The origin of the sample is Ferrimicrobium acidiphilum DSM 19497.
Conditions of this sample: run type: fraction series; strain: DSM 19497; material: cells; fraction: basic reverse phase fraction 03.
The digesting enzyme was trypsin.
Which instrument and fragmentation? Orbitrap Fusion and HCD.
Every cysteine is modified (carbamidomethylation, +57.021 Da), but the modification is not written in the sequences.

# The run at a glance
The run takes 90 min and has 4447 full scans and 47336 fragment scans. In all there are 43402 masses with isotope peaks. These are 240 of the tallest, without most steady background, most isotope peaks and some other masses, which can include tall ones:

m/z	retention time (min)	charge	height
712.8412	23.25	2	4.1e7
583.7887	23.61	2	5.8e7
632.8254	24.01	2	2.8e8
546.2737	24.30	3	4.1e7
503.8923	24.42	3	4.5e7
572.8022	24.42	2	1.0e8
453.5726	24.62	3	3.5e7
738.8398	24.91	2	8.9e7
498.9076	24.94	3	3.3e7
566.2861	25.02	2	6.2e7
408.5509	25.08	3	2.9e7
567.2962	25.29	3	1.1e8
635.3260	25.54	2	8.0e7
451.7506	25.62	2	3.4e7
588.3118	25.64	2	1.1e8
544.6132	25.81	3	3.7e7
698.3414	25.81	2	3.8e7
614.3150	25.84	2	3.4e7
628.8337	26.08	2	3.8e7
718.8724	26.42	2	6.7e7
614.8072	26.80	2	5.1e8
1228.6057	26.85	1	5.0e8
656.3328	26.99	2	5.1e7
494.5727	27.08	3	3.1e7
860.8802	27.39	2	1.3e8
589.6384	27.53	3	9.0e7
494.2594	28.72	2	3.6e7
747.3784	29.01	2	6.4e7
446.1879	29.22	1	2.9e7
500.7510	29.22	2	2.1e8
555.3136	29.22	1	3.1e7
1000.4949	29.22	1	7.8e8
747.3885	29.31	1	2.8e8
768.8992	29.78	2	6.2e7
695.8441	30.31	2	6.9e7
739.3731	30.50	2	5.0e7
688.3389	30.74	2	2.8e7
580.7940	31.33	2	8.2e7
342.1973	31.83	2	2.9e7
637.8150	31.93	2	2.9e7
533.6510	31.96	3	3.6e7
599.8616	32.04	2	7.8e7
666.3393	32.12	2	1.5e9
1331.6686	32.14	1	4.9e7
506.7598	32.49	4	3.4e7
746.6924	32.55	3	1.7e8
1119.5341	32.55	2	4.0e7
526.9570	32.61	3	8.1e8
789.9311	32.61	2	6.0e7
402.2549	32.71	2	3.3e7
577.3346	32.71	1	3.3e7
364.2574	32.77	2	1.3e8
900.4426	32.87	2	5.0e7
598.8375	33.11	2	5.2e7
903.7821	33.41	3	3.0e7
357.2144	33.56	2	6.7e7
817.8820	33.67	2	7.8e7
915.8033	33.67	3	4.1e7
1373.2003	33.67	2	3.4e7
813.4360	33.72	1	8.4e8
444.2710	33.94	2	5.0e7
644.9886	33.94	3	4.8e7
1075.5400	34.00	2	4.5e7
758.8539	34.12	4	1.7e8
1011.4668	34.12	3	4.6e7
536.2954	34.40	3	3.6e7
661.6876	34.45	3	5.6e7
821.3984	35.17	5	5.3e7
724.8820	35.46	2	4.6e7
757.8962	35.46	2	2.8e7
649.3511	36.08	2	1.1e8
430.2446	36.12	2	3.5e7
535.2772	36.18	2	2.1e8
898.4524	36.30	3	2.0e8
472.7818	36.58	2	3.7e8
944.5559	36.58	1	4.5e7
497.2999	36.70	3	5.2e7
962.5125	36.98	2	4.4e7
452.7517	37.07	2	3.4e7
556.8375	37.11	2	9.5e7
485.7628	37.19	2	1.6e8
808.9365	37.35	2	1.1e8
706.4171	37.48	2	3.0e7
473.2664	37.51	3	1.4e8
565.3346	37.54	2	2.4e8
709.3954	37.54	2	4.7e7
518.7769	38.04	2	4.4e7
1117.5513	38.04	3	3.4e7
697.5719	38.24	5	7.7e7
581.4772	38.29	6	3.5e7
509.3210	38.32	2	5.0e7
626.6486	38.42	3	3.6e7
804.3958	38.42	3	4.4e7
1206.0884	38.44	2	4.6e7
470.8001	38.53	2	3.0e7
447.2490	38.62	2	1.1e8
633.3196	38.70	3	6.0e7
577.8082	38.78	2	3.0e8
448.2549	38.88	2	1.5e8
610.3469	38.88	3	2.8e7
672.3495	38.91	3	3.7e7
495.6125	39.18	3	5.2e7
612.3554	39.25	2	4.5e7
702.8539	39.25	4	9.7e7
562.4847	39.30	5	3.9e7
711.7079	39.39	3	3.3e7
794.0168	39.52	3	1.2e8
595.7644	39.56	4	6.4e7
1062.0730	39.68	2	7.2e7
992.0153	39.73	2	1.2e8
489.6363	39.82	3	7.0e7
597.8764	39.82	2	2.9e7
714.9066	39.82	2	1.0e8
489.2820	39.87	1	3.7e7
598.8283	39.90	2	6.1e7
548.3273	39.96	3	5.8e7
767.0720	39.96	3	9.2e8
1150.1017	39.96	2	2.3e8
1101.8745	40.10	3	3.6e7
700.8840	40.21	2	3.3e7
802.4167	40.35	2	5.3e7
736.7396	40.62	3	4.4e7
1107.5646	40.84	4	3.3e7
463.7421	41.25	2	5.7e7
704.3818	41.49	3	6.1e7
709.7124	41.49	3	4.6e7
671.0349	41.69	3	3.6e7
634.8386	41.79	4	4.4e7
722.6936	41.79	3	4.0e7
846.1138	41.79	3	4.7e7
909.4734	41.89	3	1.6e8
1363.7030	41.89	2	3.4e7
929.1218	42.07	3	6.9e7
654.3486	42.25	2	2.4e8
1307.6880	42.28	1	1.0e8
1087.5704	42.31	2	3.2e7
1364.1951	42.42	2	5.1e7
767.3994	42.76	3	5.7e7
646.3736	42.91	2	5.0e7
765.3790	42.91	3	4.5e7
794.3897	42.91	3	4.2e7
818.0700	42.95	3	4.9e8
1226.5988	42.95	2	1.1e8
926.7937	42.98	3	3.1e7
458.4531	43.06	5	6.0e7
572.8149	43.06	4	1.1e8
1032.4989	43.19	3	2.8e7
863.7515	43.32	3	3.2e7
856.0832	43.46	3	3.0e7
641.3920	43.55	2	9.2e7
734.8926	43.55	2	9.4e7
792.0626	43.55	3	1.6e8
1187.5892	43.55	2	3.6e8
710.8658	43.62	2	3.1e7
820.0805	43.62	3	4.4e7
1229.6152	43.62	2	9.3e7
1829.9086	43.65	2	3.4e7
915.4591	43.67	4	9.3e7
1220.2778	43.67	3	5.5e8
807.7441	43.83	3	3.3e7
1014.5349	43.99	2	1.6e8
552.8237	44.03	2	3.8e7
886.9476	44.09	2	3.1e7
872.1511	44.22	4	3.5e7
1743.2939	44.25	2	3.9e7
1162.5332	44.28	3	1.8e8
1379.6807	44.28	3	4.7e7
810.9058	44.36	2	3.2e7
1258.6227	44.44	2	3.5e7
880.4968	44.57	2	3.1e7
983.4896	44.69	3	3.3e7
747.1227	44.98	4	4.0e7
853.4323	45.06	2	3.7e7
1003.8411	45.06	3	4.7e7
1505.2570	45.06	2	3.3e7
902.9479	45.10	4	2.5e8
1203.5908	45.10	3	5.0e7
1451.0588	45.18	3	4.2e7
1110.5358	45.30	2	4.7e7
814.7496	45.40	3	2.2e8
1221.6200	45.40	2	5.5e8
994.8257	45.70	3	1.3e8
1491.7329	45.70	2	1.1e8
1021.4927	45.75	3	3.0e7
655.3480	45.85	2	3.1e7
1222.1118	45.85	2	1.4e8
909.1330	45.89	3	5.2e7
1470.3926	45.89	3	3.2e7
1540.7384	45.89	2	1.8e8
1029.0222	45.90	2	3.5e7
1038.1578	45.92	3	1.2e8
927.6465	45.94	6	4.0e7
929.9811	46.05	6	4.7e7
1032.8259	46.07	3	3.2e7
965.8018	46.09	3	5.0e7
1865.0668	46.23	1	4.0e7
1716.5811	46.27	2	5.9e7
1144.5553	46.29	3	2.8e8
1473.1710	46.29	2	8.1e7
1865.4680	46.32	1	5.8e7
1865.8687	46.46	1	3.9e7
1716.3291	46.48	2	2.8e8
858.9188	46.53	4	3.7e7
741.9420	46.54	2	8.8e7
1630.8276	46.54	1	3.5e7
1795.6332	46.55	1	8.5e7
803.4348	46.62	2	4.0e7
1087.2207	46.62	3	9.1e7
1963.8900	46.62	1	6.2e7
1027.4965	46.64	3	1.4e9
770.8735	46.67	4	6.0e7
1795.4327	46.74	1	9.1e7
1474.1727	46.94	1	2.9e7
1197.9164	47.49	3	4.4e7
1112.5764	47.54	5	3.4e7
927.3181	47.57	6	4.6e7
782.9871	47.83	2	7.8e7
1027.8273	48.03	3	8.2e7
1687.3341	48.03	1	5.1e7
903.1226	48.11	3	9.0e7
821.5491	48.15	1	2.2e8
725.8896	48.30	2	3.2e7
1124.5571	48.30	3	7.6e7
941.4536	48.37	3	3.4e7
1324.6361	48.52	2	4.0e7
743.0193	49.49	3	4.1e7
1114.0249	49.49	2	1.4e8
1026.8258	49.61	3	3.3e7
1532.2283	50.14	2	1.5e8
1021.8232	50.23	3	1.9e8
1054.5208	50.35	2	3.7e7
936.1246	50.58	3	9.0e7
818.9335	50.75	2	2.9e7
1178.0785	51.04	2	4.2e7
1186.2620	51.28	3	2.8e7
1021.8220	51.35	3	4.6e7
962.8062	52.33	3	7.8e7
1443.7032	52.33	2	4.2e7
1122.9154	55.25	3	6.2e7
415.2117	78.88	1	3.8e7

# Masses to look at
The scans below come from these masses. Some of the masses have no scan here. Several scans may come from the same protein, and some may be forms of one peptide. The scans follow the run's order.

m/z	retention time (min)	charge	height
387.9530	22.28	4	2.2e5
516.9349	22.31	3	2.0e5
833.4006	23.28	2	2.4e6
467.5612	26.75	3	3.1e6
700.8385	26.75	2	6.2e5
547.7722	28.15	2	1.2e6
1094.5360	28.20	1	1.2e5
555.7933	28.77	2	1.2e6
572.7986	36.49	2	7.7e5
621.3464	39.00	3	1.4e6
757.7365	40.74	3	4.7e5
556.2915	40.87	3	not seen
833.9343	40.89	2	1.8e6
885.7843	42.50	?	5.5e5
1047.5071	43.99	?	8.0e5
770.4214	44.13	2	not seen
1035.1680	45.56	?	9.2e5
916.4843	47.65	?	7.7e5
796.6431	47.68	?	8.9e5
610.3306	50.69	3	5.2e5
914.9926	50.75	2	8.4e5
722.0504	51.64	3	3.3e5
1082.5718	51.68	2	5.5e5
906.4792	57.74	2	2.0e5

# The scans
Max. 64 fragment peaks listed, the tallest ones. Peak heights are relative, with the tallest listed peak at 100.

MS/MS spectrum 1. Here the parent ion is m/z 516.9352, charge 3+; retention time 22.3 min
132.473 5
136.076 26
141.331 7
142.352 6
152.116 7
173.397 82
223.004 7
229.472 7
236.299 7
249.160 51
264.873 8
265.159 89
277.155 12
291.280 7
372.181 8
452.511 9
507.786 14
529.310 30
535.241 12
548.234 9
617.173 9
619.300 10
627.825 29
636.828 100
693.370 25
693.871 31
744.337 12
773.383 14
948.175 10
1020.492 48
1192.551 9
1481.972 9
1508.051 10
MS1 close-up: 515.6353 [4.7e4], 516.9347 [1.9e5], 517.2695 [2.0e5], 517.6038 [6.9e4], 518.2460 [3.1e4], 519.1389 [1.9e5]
Putative IDs:
- YIEELKEDPKER | 90%
Assigned peaks:
636.828,y10 2+
265.159,y4 2+
249.160,a2
1020.492,b8
693.871,y11 2+ iso1
529.310,y4
627.825,y10-H2O 2+
136.076,immonium Y
693.370,y11 2+
507.786,y8 2+
773.383,y6
535.241,b4
277.155,b2
372.181,internal-IEE

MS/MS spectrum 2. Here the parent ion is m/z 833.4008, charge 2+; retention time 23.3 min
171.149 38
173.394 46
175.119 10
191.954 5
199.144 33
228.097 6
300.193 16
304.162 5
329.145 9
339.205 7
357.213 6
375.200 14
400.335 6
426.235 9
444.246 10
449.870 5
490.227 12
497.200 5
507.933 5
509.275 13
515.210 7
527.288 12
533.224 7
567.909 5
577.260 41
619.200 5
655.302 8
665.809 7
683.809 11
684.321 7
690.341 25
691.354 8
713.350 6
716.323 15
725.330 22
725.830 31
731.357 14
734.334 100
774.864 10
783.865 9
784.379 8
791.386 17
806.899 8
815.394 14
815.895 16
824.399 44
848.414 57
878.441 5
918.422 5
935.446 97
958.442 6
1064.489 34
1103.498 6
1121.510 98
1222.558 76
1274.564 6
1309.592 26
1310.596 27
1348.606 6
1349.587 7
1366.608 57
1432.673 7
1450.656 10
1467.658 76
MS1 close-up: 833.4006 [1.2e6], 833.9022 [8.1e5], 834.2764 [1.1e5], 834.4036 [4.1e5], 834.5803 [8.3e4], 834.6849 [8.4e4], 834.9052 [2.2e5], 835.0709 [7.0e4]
Putative IDs:
- VVTGSTGESGTLSDAER | 99%
Assigned peaks:
734.334,y15 2+
1121.510,y11
935.446,y9
1222.558,y12
1467.658,y15
848.414,y8
1366.608,y14
824.399,precursor-H2O 2+
577.260,y5
171.149,a2
1064.489,y10
199.144,b2
725.830,y15-H2O 2+ iso1
1310.596,y13 iso1
1309.592,y13
690.341,y6
725.330,y15-H2O 2+
791.386,y7
300.193,b3
375.200,y3
731.357,b8
490.227,y4
527.288,b6-H2O
683.809,y14 2+
444.246,b5
774.864,y16-H2O 2+
175.119,y1
426.235,b5-H2O
783.865,y16 2+
655.302,y13 2+
1349.587,y14-NH3
339.205,b4-H2O
357.213,b4
1348.606,y14-H2O
713.350,b8-H2O
1103.498,y11-H2O
958.442,b11-H2O
918.422,y9-NH3
304.162,y2

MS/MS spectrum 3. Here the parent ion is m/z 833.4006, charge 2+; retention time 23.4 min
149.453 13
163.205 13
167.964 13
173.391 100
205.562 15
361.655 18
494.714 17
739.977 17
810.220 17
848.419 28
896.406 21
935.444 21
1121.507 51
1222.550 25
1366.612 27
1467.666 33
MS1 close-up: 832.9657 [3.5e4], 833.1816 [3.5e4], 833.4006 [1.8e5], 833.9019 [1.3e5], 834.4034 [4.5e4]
Same precursor as scan 2 and at about the same time. The peaks in common include that scan's y8, y9, y11, y12, y14 and y15.
Putative IDs:
- VVTGSTGESGTLSDAER | 90%
Assigned peaks:
1121.507,y11
1467.666,y15
848.419,y8
1366.612,y14
1222.550,y12
935.444,y9

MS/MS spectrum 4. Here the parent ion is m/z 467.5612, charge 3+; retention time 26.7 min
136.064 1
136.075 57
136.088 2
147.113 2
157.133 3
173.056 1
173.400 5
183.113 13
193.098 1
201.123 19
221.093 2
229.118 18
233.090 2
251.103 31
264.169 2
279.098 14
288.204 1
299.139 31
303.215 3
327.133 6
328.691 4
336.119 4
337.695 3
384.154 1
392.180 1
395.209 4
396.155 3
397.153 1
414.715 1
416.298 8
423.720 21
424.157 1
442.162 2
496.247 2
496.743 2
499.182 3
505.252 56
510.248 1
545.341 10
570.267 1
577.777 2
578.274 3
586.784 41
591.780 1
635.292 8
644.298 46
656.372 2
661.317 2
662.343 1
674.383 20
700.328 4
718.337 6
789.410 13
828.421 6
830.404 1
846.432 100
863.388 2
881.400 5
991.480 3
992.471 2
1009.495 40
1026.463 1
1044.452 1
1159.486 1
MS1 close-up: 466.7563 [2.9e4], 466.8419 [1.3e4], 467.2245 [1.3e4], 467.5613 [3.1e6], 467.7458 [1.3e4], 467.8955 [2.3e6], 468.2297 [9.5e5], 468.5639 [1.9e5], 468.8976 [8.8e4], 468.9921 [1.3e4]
Putative IDs:
- LDYYGDEELRK | 99%
Assigned peaks:
846.432,y7
136.075,immonium Y
505.252,y8 2+
644.298,y10 2+
586.784,y9 2+
1009.495,y8
251.103,internal-DY-CO
299.139,internal-YY-CO
423.720,y7 2+
674.383,y5
201.123,a2
229.118,b2
279.098,internal-DY
789.410,y6
545.341,y4
635.292,y10-H2O 2+
416.298,y3
828.421,y7-H2O
327.133,internal-YY
395.209,y6 2+
328.691,y5-H2O 2+
336.119,internal-YGD
337.695,y5 2+
499.182,internal-DYYG
991.480,y8-H2O
303.215,y2
578.274,y9-NH3 2+
496.743,y8-NH3 2+
656.372,y5-H2O
992.471,y8-NH3
496.247,y8-H2O 2+
577.777,y9-H2O 2+
147.113,y1
221.093,internal-YG
442.162,internal-DYY
264.169,y4-H2O 2+
392.180,b3
173.056,internal-GD
193.098,internal-YG-CO
384.154,internal-YYG
414.715,y7-H2O 2+

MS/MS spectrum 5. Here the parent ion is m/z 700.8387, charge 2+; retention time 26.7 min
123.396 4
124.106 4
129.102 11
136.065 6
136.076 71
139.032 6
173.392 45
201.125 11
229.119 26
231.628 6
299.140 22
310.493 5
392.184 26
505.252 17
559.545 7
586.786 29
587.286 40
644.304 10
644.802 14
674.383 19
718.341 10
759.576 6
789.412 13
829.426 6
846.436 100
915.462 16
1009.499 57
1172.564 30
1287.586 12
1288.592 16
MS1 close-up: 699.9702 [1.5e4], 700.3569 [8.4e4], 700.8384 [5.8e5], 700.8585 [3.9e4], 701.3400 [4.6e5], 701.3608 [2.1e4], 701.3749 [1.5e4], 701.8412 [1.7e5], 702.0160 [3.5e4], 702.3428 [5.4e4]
Same neutral mass as scan 4, at another charge and at about the same time. The peaks in common include scan 4's b3, y5, y6, y7, y8, y8 2+, y9 2+ and y10 2+.
Putative IDs:
- LDYYGDEELRK | 99%
Assigned peaks:
846.436,y7
136.076,immonium Y
1009.499,y8
587.286,y9 2+ iso1
1172.564,y9
586.786,y9 2+
392.184,b3
229.119,b2
674.383,y5
505.252,y8 2+
1288.592,y10 iso1
644.802,y10 2+ iso1
789.412,y6
1287.586,y10
129.102,y1-H2O
201.125,a2
644.304,y10 2+

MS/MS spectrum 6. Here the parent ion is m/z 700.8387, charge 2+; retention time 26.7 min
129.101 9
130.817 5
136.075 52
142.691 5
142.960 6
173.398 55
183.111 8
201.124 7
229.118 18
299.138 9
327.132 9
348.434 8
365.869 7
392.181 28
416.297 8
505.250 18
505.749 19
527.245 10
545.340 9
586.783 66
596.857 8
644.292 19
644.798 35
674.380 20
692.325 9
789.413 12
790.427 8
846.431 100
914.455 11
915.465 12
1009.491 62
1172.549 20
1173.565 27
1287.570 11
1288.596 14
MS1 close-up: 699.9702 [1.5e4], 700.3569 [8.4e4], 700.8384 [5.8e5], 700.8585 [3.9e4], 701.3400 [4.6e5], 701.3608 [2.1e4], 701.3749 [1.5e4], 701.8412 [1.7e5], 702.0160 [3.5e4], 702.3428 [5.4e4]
The same precursor as scan 5 and at about the same time. Recurring here: that scan's y6, y7, y8, y8 2+, y9, y9 2+, y10 and y10 2+.
Putative IDs:
- LDYYGDEELRK | 99%
Assigned peaks:
846.431,y7
586.783,y9 2+
1009.491,y8
136.075,immonium Y
392.181,b3
674.380,y5
1172.549,y9
505.749,y8 2+ iso1
644.292,y10 2+
229.118,b2
505.250,y8 2+
789.413,y6
1287.570,y10
692.325,precursor-NH3 2+
545.340,y4
299.138,internal-YY-CO
129.101,y1-H2O
327.132,internal-YY
416.297,y3
201.124,a2

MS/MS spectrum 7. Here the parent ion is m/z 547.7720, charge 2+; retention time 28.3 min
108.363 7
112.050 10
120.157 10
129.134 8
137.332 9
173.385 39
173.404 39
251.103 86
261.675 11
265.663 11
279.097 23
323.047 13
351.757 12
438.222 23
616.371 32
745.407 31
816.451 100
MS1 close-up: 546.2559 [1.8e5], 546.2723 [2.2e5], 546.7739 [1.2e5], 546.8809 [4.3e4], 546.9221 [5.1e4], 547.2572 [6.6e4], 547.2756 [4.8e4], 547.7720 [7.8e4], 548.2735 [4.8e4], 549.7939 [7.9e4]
Putative IDs:
- DYAEVEGIAK | 90%
Assigned peaks:
816.451,y8
251.103,a2
616.371,y6
745.407,y7
279.097,b2

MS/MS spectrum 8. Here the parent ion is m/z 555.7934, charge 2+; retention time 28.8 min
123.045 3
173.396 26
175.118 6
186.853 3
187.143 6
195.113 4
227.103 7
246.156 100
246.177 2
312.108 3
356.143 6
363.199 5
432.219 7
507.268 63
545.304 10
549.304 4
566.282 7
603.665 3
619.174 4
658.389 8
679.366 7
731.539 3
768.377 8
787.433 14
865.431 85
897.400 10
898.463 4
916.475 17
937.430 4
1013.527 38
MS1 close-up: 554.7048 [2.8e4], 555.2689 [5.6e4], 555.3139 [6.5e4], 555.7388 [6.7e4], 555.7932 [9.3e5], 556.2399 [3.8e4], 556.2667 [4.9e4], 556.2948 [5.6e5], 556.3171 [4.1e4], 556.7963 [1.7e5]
Putative IDs:
- PPEELIADAR | 99%
Assigned peaks:
246.156,y2
865.431,b8
507.268,y9 2+
1013.527,y9
916.475,y8
787.433,y7
545.304,y5
658.389,y6
566.282,b5
679.366,b6
432.219,y4
227.103,internal-PE
356.143,internal-PEE
175.118,y1
195.113,b2
898.463,y8-H2O

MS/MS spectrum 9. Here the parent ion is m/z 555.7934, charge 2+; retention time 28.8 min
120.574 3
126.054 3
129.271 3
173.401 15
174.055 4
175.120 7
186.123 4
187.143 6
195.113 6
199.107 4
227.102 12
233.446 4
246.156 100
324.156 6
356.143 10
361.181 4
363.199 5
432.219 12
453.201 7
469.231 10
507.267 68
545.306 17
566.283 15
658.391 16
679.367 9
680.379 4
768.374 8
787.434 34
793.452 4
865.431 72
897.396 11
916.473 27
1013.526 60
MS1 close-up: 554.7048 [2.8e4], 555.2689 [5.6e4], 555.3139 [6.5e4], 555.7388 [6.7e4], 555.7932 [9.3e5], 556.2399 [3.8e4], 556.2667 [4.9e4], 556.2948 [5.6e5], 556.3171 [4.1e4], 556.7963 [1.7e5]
Same precursor as scan 8 and at about the same time. Shared peaks include scan 8's y2, y4, y5, y6, y7, y8, y9 and y9 2+.
Putative IDs:
- PPEELIADAR | 99%
Assigned peaks:
246.156,y2
865.431,b8
507.267,y9 2+
1013.526,y9
787.434,y7
916.473,y8
545.306,y5
658.391,y6
566.283,b5
432.219,y4
227.102,internal-PE
469.231,internal-PEEL
356.143,internal-PEE
679.367,b6
453.201,b4
175.120,y1
195.113,b2
324.156,b3
361.181,y3
199.107,internal-PE-CO

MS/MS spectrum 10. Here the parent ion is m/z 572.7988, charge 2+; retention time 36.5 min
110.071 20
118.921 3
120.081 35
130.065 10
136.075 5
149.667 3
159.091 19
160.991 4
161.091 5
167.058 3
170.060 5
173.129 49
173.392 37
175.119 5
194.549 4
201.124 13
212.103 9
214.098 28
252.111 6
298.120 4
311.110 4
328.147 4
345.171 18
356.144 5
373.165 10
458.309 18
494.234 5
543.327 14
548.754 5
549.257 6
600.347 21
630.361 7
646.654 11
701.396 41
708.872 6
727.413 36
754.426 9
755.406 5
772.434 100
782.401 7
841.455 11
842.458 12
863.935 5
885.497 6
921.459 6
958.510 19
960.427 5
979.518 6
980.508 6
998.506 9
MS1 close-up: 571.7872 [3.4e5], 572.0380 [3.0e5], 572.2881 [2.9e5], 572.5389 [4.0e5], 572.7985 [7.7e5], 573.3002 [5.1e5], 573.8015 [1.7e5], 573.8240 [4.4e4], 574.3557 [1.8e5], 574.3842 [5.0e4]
Putative IDs:
- WWATGPLASR | 99%
Assigned peaks:
772.434,y8
701.396,y7
600.347,y6
159.091,immonium W
958.510,y9
345.171,a2
543.327,y5
373.165,b2
754.426,y8-H2O
755.406,y8-NH3
175.119,y1

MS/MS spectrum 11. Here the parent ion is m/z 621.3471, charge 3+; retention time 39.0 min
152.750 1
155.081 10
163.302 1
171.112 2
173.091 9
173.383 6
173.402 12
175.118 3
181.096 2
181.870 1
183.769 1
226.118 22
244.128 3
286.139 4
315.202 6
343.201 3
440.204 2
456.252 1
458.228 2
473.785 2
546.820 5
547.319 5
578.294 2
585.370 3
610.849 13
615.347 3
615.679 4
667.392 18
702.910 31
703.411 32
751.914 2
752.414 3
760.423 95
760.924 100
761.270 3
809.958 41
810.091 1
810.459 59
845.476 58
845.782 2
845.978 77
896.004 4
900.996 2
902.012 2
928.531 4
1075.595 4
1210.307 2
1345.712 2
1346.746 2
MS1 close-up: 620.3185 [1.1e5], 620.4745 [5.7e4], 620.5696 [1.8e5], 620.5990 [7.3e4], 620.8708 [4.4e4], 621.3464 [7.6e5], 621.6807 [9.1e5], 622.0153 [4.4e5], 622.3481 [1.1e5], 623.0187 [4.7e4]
Putative IDs:
- ATAVDALQFGFRPTIVR | 99%
Assigned peaks:
760.924,y13 2+ iso1
760.423,y13 2+
845.978,y15 2+ iso1
810.459,y14 2+ iso1
845.476,y15 2+
809.958,y14 2+
703.411,y12 2+ iso1
702.910,y12 2+
226.118,b3-H2O
667.392,y11 2+
610.849,y10 2+
155.081,b2-H2O
173.091,b2
315.202,a4
547.319,y9 2+ iso1
546.820,y9 2+
286.139,internal-AVD
615.679,precursor-NH3 3+
896.004,y16 2+
1075.595,y9-NH3
928.531,y8-NH3
175.118,y1
752.414,y13-NH3 2+ iso1
615.347,precursor-H2O 3+
244.128,b3
343.201,b4
585.370,y5
751.914,y13-NH3 2+
458.228,b5
171.112,internal-AV

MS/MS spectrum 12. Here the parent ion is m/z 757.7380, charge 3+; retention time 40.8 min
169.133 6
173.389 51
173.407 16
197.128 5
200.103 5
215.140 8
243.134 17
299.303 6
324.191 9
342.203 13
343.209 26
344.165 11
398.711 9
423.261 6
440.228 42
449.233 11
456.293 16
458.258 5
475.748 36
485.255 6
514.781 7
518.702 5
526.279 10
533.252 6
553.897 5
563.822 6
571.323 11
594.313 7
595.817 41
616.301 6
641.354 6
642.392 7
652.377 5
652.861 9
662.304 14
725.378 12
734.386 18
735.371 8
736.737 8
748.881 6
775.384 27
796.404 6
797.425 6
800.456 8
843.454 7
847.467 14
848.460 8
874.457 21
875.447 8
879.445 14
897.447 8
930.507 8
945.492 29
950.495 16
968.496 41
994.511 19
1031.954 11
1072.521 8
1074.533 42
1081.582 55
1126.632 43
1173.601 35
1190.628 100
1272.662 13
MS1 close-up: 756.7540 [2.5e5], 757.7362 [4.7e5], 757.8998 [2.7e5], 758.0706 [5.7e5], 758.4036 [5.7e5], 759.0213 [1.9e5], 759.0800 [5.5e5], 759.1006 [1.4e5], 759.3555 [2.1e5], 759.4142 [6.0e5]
Putative IDs:
- HFGAIAQATALPVM[Oxidation]LYDIPAR | 99%
Assigned peaks:
1190.628,y10
1081.582,b11
1126.632,y10-CH4SO
440.228,b9-H2O 2+
968.496,b10
595.817,y10 2+
475.748,b10-H2O 2+
1173.601,y10-NH3
343.209,y3
994.511,y8
734.386,y6
456.293,y4
950.495,b10-H2O
879.445,b9-H2O
847.467,y7
725.378,b7
571.323,y5
344.165,internal-PVM[Oxidation]
449.233,b9 2+
526.279,b5
398.711,b8 2+
897.447,b9
930.507,y8-CH4SO
169.133,internal-PV-CO
796.404,b8
197.128,internal-PV
200.103,internal-AQ

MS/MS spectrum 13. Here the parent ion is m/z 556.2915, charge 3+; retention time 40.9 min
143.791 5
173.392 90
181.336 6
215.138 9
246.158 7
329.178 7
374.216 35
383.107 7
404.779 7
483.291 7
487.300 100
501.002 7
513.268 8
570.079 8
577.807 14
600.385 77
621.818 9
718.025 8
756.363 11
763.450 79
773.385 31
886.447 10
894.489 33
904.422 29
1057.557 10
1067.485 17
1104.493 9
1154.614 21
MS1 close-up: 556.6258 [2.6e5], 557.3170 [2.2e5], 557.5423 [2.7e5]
Putative IDs:
- ITNPSPYMYLLQAR | 99%
Assigned peaks:
487.300,y4
763.450,y6
600.385,y5
374.216,y3
894.489,y7
773.385,b7
904.422,b8
1154.614,y9
1067.485,b9
577.807,y9 2+
756.363,b7-NH3
1057.557,y8
215.138,b2
513.268,b5
246.158,y2

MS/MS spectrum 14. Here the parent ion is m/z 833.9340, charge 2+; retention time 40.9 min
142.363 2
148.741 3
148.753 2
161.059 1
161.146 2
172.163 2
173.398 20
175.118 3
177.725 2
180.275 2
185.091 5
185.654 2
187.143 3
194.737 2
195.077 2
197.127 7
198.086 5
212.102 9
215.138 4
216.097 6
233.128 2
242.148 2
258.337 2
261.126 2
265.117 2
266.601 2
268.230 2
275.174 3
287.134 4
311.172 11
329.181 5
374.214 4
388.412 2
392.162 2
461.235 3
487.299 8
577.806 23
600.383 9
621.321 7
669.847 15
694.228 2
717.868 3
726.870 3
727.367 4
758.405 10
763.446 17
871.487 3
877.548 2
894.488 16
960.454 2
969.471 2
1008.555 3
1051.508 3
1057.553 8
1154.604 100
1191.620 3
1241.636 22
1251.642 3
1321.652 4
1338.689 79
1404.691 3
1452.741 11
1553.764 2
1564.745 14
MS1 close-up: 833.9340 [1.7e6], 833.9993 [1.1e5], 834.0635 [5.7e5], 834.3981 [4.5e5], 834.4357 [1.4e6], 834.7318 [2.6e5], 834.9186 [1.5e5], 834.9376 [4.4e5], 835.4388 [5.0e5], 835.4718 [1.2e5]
Same neutral mass as scan 13, at another charge and at about the same time. Recurring here: scan 13's y3, y4, y5, y6, y7, y8, y9 and y9 2+.
Putative IDs:
- ITNPSPYMYLLQAR | 99%
Assigned peaks:
1154.604,y9
1338.689,y11
577.806,y9 2+
1241.636,y10
763.446,y6
894.488,y7
669.847,y11 2+
1452.741,y12
311.172,b3-H2O
600.383,y5
212.102,internal-NP
487.299,y4
1057.553,y8
197.127,b2-H2O
621.321,y10 2+
216.097,internal-TN
198.086,internal-TN-H2O
185.091,internal-PS
329.181,b3
374.214,y3
727.367,y12 2+ iso1
1321.652,y11-NH3
215.138,b2
175.118,y1
187.143,a2
717.868,y12-H2O 2+
726.870,y12 2+
1404.691,b12-NH3
1553.764,y13
392.162,internal-PYM
233.128,internal-PY-CO
261.126,internal-PY
242.148,internal-LQ

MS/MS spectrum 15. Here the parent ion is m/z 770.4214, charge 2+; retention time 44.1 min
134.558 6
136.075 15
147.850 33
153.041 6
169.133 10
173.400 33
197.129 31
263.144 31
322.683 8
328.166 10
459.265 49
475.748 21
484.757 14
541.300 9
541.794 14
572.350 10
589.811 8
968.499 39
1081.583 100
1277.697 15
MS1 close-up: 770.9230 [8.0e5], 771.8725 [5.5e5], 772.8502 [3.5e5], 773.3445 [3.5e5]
Against scan 12, the neutral mass is about 731.36 Da lighter. The peaks in common include scan 12's b10 and b11. Shifted by that mass: scan 12's y8 to 263.144 (y2 here), y10 to 459.265 (y4 here).
Putative IDs:
- HFGAIAQATALPVML | 90%
Assigned peaks:
1081.583,b11
459.265,y4
968.499,b10
263.144,y2
197.129,internal-PV
475.748,b10-H2O 2+
1277.697,b13
484.757,b10 2+
572.350,y5
169.133,internal-PV-CO
541.300,b11 2+

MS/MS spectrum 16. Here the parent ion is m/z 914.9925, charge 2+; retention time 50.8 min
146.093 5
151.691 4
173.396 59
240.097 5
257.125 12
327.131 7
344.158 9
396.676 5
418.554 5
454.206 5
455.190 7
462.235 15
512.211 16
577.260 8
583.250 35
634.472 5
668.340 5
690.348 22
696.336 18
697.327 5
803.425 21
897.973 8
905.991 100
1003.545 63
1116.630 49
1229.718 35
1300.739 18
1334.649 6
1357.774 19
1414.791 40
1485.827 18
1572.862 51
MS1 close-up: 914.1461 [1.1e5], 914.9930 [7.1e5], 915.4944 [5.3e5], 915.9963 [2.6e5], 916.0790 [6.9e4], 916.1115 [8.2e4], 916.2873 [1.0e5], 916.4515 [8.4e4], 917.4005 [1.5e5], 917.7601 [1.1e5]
Putative IDs:
- QQSAGGALLSLILDSAER | 99%
Assigned peaks:
905.991,precursor-H2O 2+
1003.545,y9
1572.862,y16
1116.630,y10
1414.791,y14
583.250,b7-NH3
1229.718,y11
690.348,y6
803.425,y7
1357.774,y13
696.336,b8-NH3
1300.739,y12
1485.827,y15
512.211,b6-NH3
462.235,y4
257.125,b2
344.158,b3
577.260,y5
455.190,b5-NH3
327.131,b3-NH3
454.206,b5-H2O
240.097,b2-NH3

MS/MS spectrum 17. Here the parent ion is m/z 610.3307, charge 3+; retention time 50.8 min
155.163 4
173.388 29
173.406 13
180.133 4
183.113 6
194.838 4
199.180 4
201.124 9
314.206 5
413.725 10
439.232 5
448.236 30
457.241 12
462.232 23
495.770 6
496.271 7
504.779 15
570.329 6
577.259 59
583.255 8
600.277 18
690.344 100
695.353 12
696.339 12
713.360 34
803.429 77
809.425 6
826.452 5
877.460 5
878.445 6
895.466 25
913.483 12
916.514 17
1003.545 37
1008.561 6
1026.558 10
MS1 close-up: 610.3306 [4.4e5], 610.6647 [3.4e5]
The same neutral mass as scan 16, at another charge and at about the same time. Shared peaks include scan 16's y4, y5, y6, y7 and y9.
Putative IDs:
- QQSAGGALLSLILDSAER | 90%
Assigned peaks:
690.344,y6
803.429,y7
577.259,y5
1003.545,y9
713.360,b8
895.466,b10-H2O
462.232,y4
600.277,b7
916.514,y8
695.353,b8-H2O
913.483,b10
696.339,b8-NH3
1026.558,b11
201.124,internal-LS
583.255,b7-NH3
809.425,b9-NH3
183.113,internal-LS-H2O
826.452,b9
314.206,internal-LLS

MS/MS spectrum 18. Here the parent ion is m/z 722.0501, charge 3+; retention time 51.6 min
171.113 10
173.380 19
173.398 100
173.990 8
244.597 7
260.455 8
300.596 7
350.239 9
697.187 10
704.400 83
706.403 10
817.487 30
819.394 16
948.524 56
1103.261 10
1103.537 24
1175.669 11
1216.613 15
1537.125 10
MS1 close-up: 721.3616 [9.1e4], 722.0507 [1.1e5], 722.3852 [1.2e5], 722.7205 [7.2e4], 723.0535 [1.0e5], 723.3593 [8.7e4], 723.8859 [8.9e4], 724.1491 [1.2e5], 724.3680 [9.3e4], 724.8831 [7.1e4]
Putative IDs:
- VAEFGSVEVANLMIPELFAK | 90%
Assigned peaks:
704.400,y6
948.524,y8
817.487,y7
1103.537,b11
819.394,b8
1216.613,b12
1175.669,y10
171.113,b2

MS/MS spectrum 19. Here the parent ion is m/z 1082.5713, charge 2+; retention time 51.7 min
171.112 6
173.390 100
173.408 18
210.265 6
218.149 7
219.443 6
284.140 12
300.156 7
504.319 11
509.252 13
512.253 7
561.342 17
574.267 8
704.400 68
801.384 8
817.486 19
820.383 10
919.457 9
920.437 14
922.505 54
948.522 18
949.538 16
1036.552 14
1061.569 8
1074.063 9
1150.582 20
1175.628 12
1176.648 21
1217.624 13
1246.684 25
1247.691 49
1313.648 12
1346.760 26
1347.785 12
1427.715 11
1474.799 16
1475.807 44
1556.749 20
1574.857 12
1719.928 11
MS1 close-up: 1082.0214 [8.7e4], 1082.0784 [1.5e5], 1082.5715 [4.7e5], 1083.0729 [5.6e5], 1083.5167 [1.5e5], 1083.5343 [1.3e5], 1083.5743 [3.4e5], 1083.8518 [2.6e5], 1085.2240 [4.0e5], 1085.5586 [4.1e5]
The same neutral mass as scan 18, at another charge and at about the same time. Shared peaks include that scan's b2, y6, y7 and y8.
Putative IDs:
- VAEFGSVEVANLMIPELFAK | 90%
Assigned peaks:
704.400,y6
1246.684,y11
817.486,y7
948.522,y8
1474.799,y13
1074.063,precursor-NH3 2+
801.384,b8-H2O
300.156,b3
218.149,y2
171.112,b2

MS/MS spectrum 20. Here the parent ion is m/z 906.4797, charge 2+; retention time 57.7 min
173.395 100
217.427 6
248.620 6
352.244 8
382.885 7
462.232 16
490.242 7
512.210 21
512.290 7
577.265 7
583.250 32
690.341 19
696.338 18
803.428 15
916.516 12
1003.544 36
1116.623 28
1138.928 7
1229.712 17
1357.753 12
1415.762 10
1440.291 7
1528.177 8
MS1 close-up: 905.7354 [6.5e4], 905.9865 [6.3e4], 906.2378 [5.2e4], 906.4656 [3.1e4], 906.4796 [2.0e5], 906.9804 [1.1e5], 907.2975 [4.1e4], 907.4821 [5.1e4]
Against scan 17, this peptide measures about 17.03 Da lighter. Recurring here: that scan's y4, y5, y6, y7, y8 and y9. Shifted by that mass: that scan's b7 to 583.250, b8 to 696.338.
Putative IDs:
- [Gln->pyro-Glu]-QQSAGGALLSLILDSAER | 99%
Assigned peaks:
1003.544,y9
583.250,b7
1116.623,y10
512.210,b6
690.341,y6
696.338,b8
1229.712,y11
462.232,y4
803.428,y7
916.516,y8
1357.753,y13
577.265,y5

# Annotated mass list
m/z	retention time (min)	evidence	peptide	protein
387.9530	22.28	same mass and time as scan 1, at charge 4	YIEELKEDPKER	trpE
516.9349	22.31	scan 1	YIEELKEDPKER	trpE
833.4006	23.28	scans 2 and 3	VVTGSTGESGTLSDAER	dapA1
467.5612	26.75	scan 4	LDYYGDEELRK	ruvB
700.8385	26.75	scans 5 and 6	LDYYGDEELRK	ruvB
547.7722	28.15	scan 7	DYAEVEGIAK	ruvB
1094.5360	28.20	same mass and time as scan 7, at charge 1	DYAEVEGIAK	ruvB
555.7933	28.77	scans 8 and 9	PPEELIADAR	dapA1
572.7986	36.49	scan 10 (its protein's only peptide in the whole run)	WWATGPLASR	Uncharacterized protein (A0A0D8FVE6) (rests on one peptide)
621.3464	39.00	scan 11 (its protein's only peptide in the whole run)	ATAVDALQFGFRPTIVR	nicF (rests on one peptide)
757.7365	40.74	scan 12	HFGAIAQATALPVM[Oxidation]LYDIPAR	dapA1
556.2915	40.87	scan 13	ITNPSPYMYLLQAR	trpE
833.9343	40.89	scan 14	ITNPSPYMYLLQAR	trpE
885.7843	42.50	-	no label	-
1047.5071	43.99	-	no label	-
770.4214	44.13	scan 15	HFGAIAQATALPVML	dapA1
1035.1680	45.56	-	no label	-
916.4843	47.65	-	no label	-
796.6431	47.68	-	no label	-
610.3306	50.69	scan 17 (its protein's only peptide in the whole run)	QQSAGGALLSLILDSAER	metB (rests on one peptide)
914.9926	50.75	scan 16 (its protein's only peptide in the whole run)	QQSAGGALLSLILDSAER	metB (rests on one peptide)
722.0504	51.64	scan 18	VAEFGSVEVANLMIPELFAK	trpE
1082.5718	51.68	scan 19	VAEFGSVEVANLMIPELFAK	trpE
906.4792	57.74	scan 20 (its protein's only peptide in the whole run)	[Gln->pyro-Glu]-QQSAGGALLSLILDSAER	metB (rests on one peptide)

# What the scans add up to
- Scans 1, 13, 14, 18 and 19: 3 peptides of Anthranilate synthase component 1 (trpE, A0A0D8FUL2). These scans cover residues 269-282, 324-335 and 352-371 of its 500 residues.
- Scans 2, 3, 8, 9, 12 and 15: 4 peptides of 4-hydroxy-tetrahydrodipicolinate synthase (dapA1, A0A0D8FWS0). These scans cover residues 43-59, 119-139 and 277-286 of its 306 residues.
- Scans 4, 5, 6 and 7: 2 peptides of Holliday junction branch migration complex subunit RuvB (ruvB, A0A0D8FXB2). These scans cover residues 200-210 and 251-260 of its 359 residues.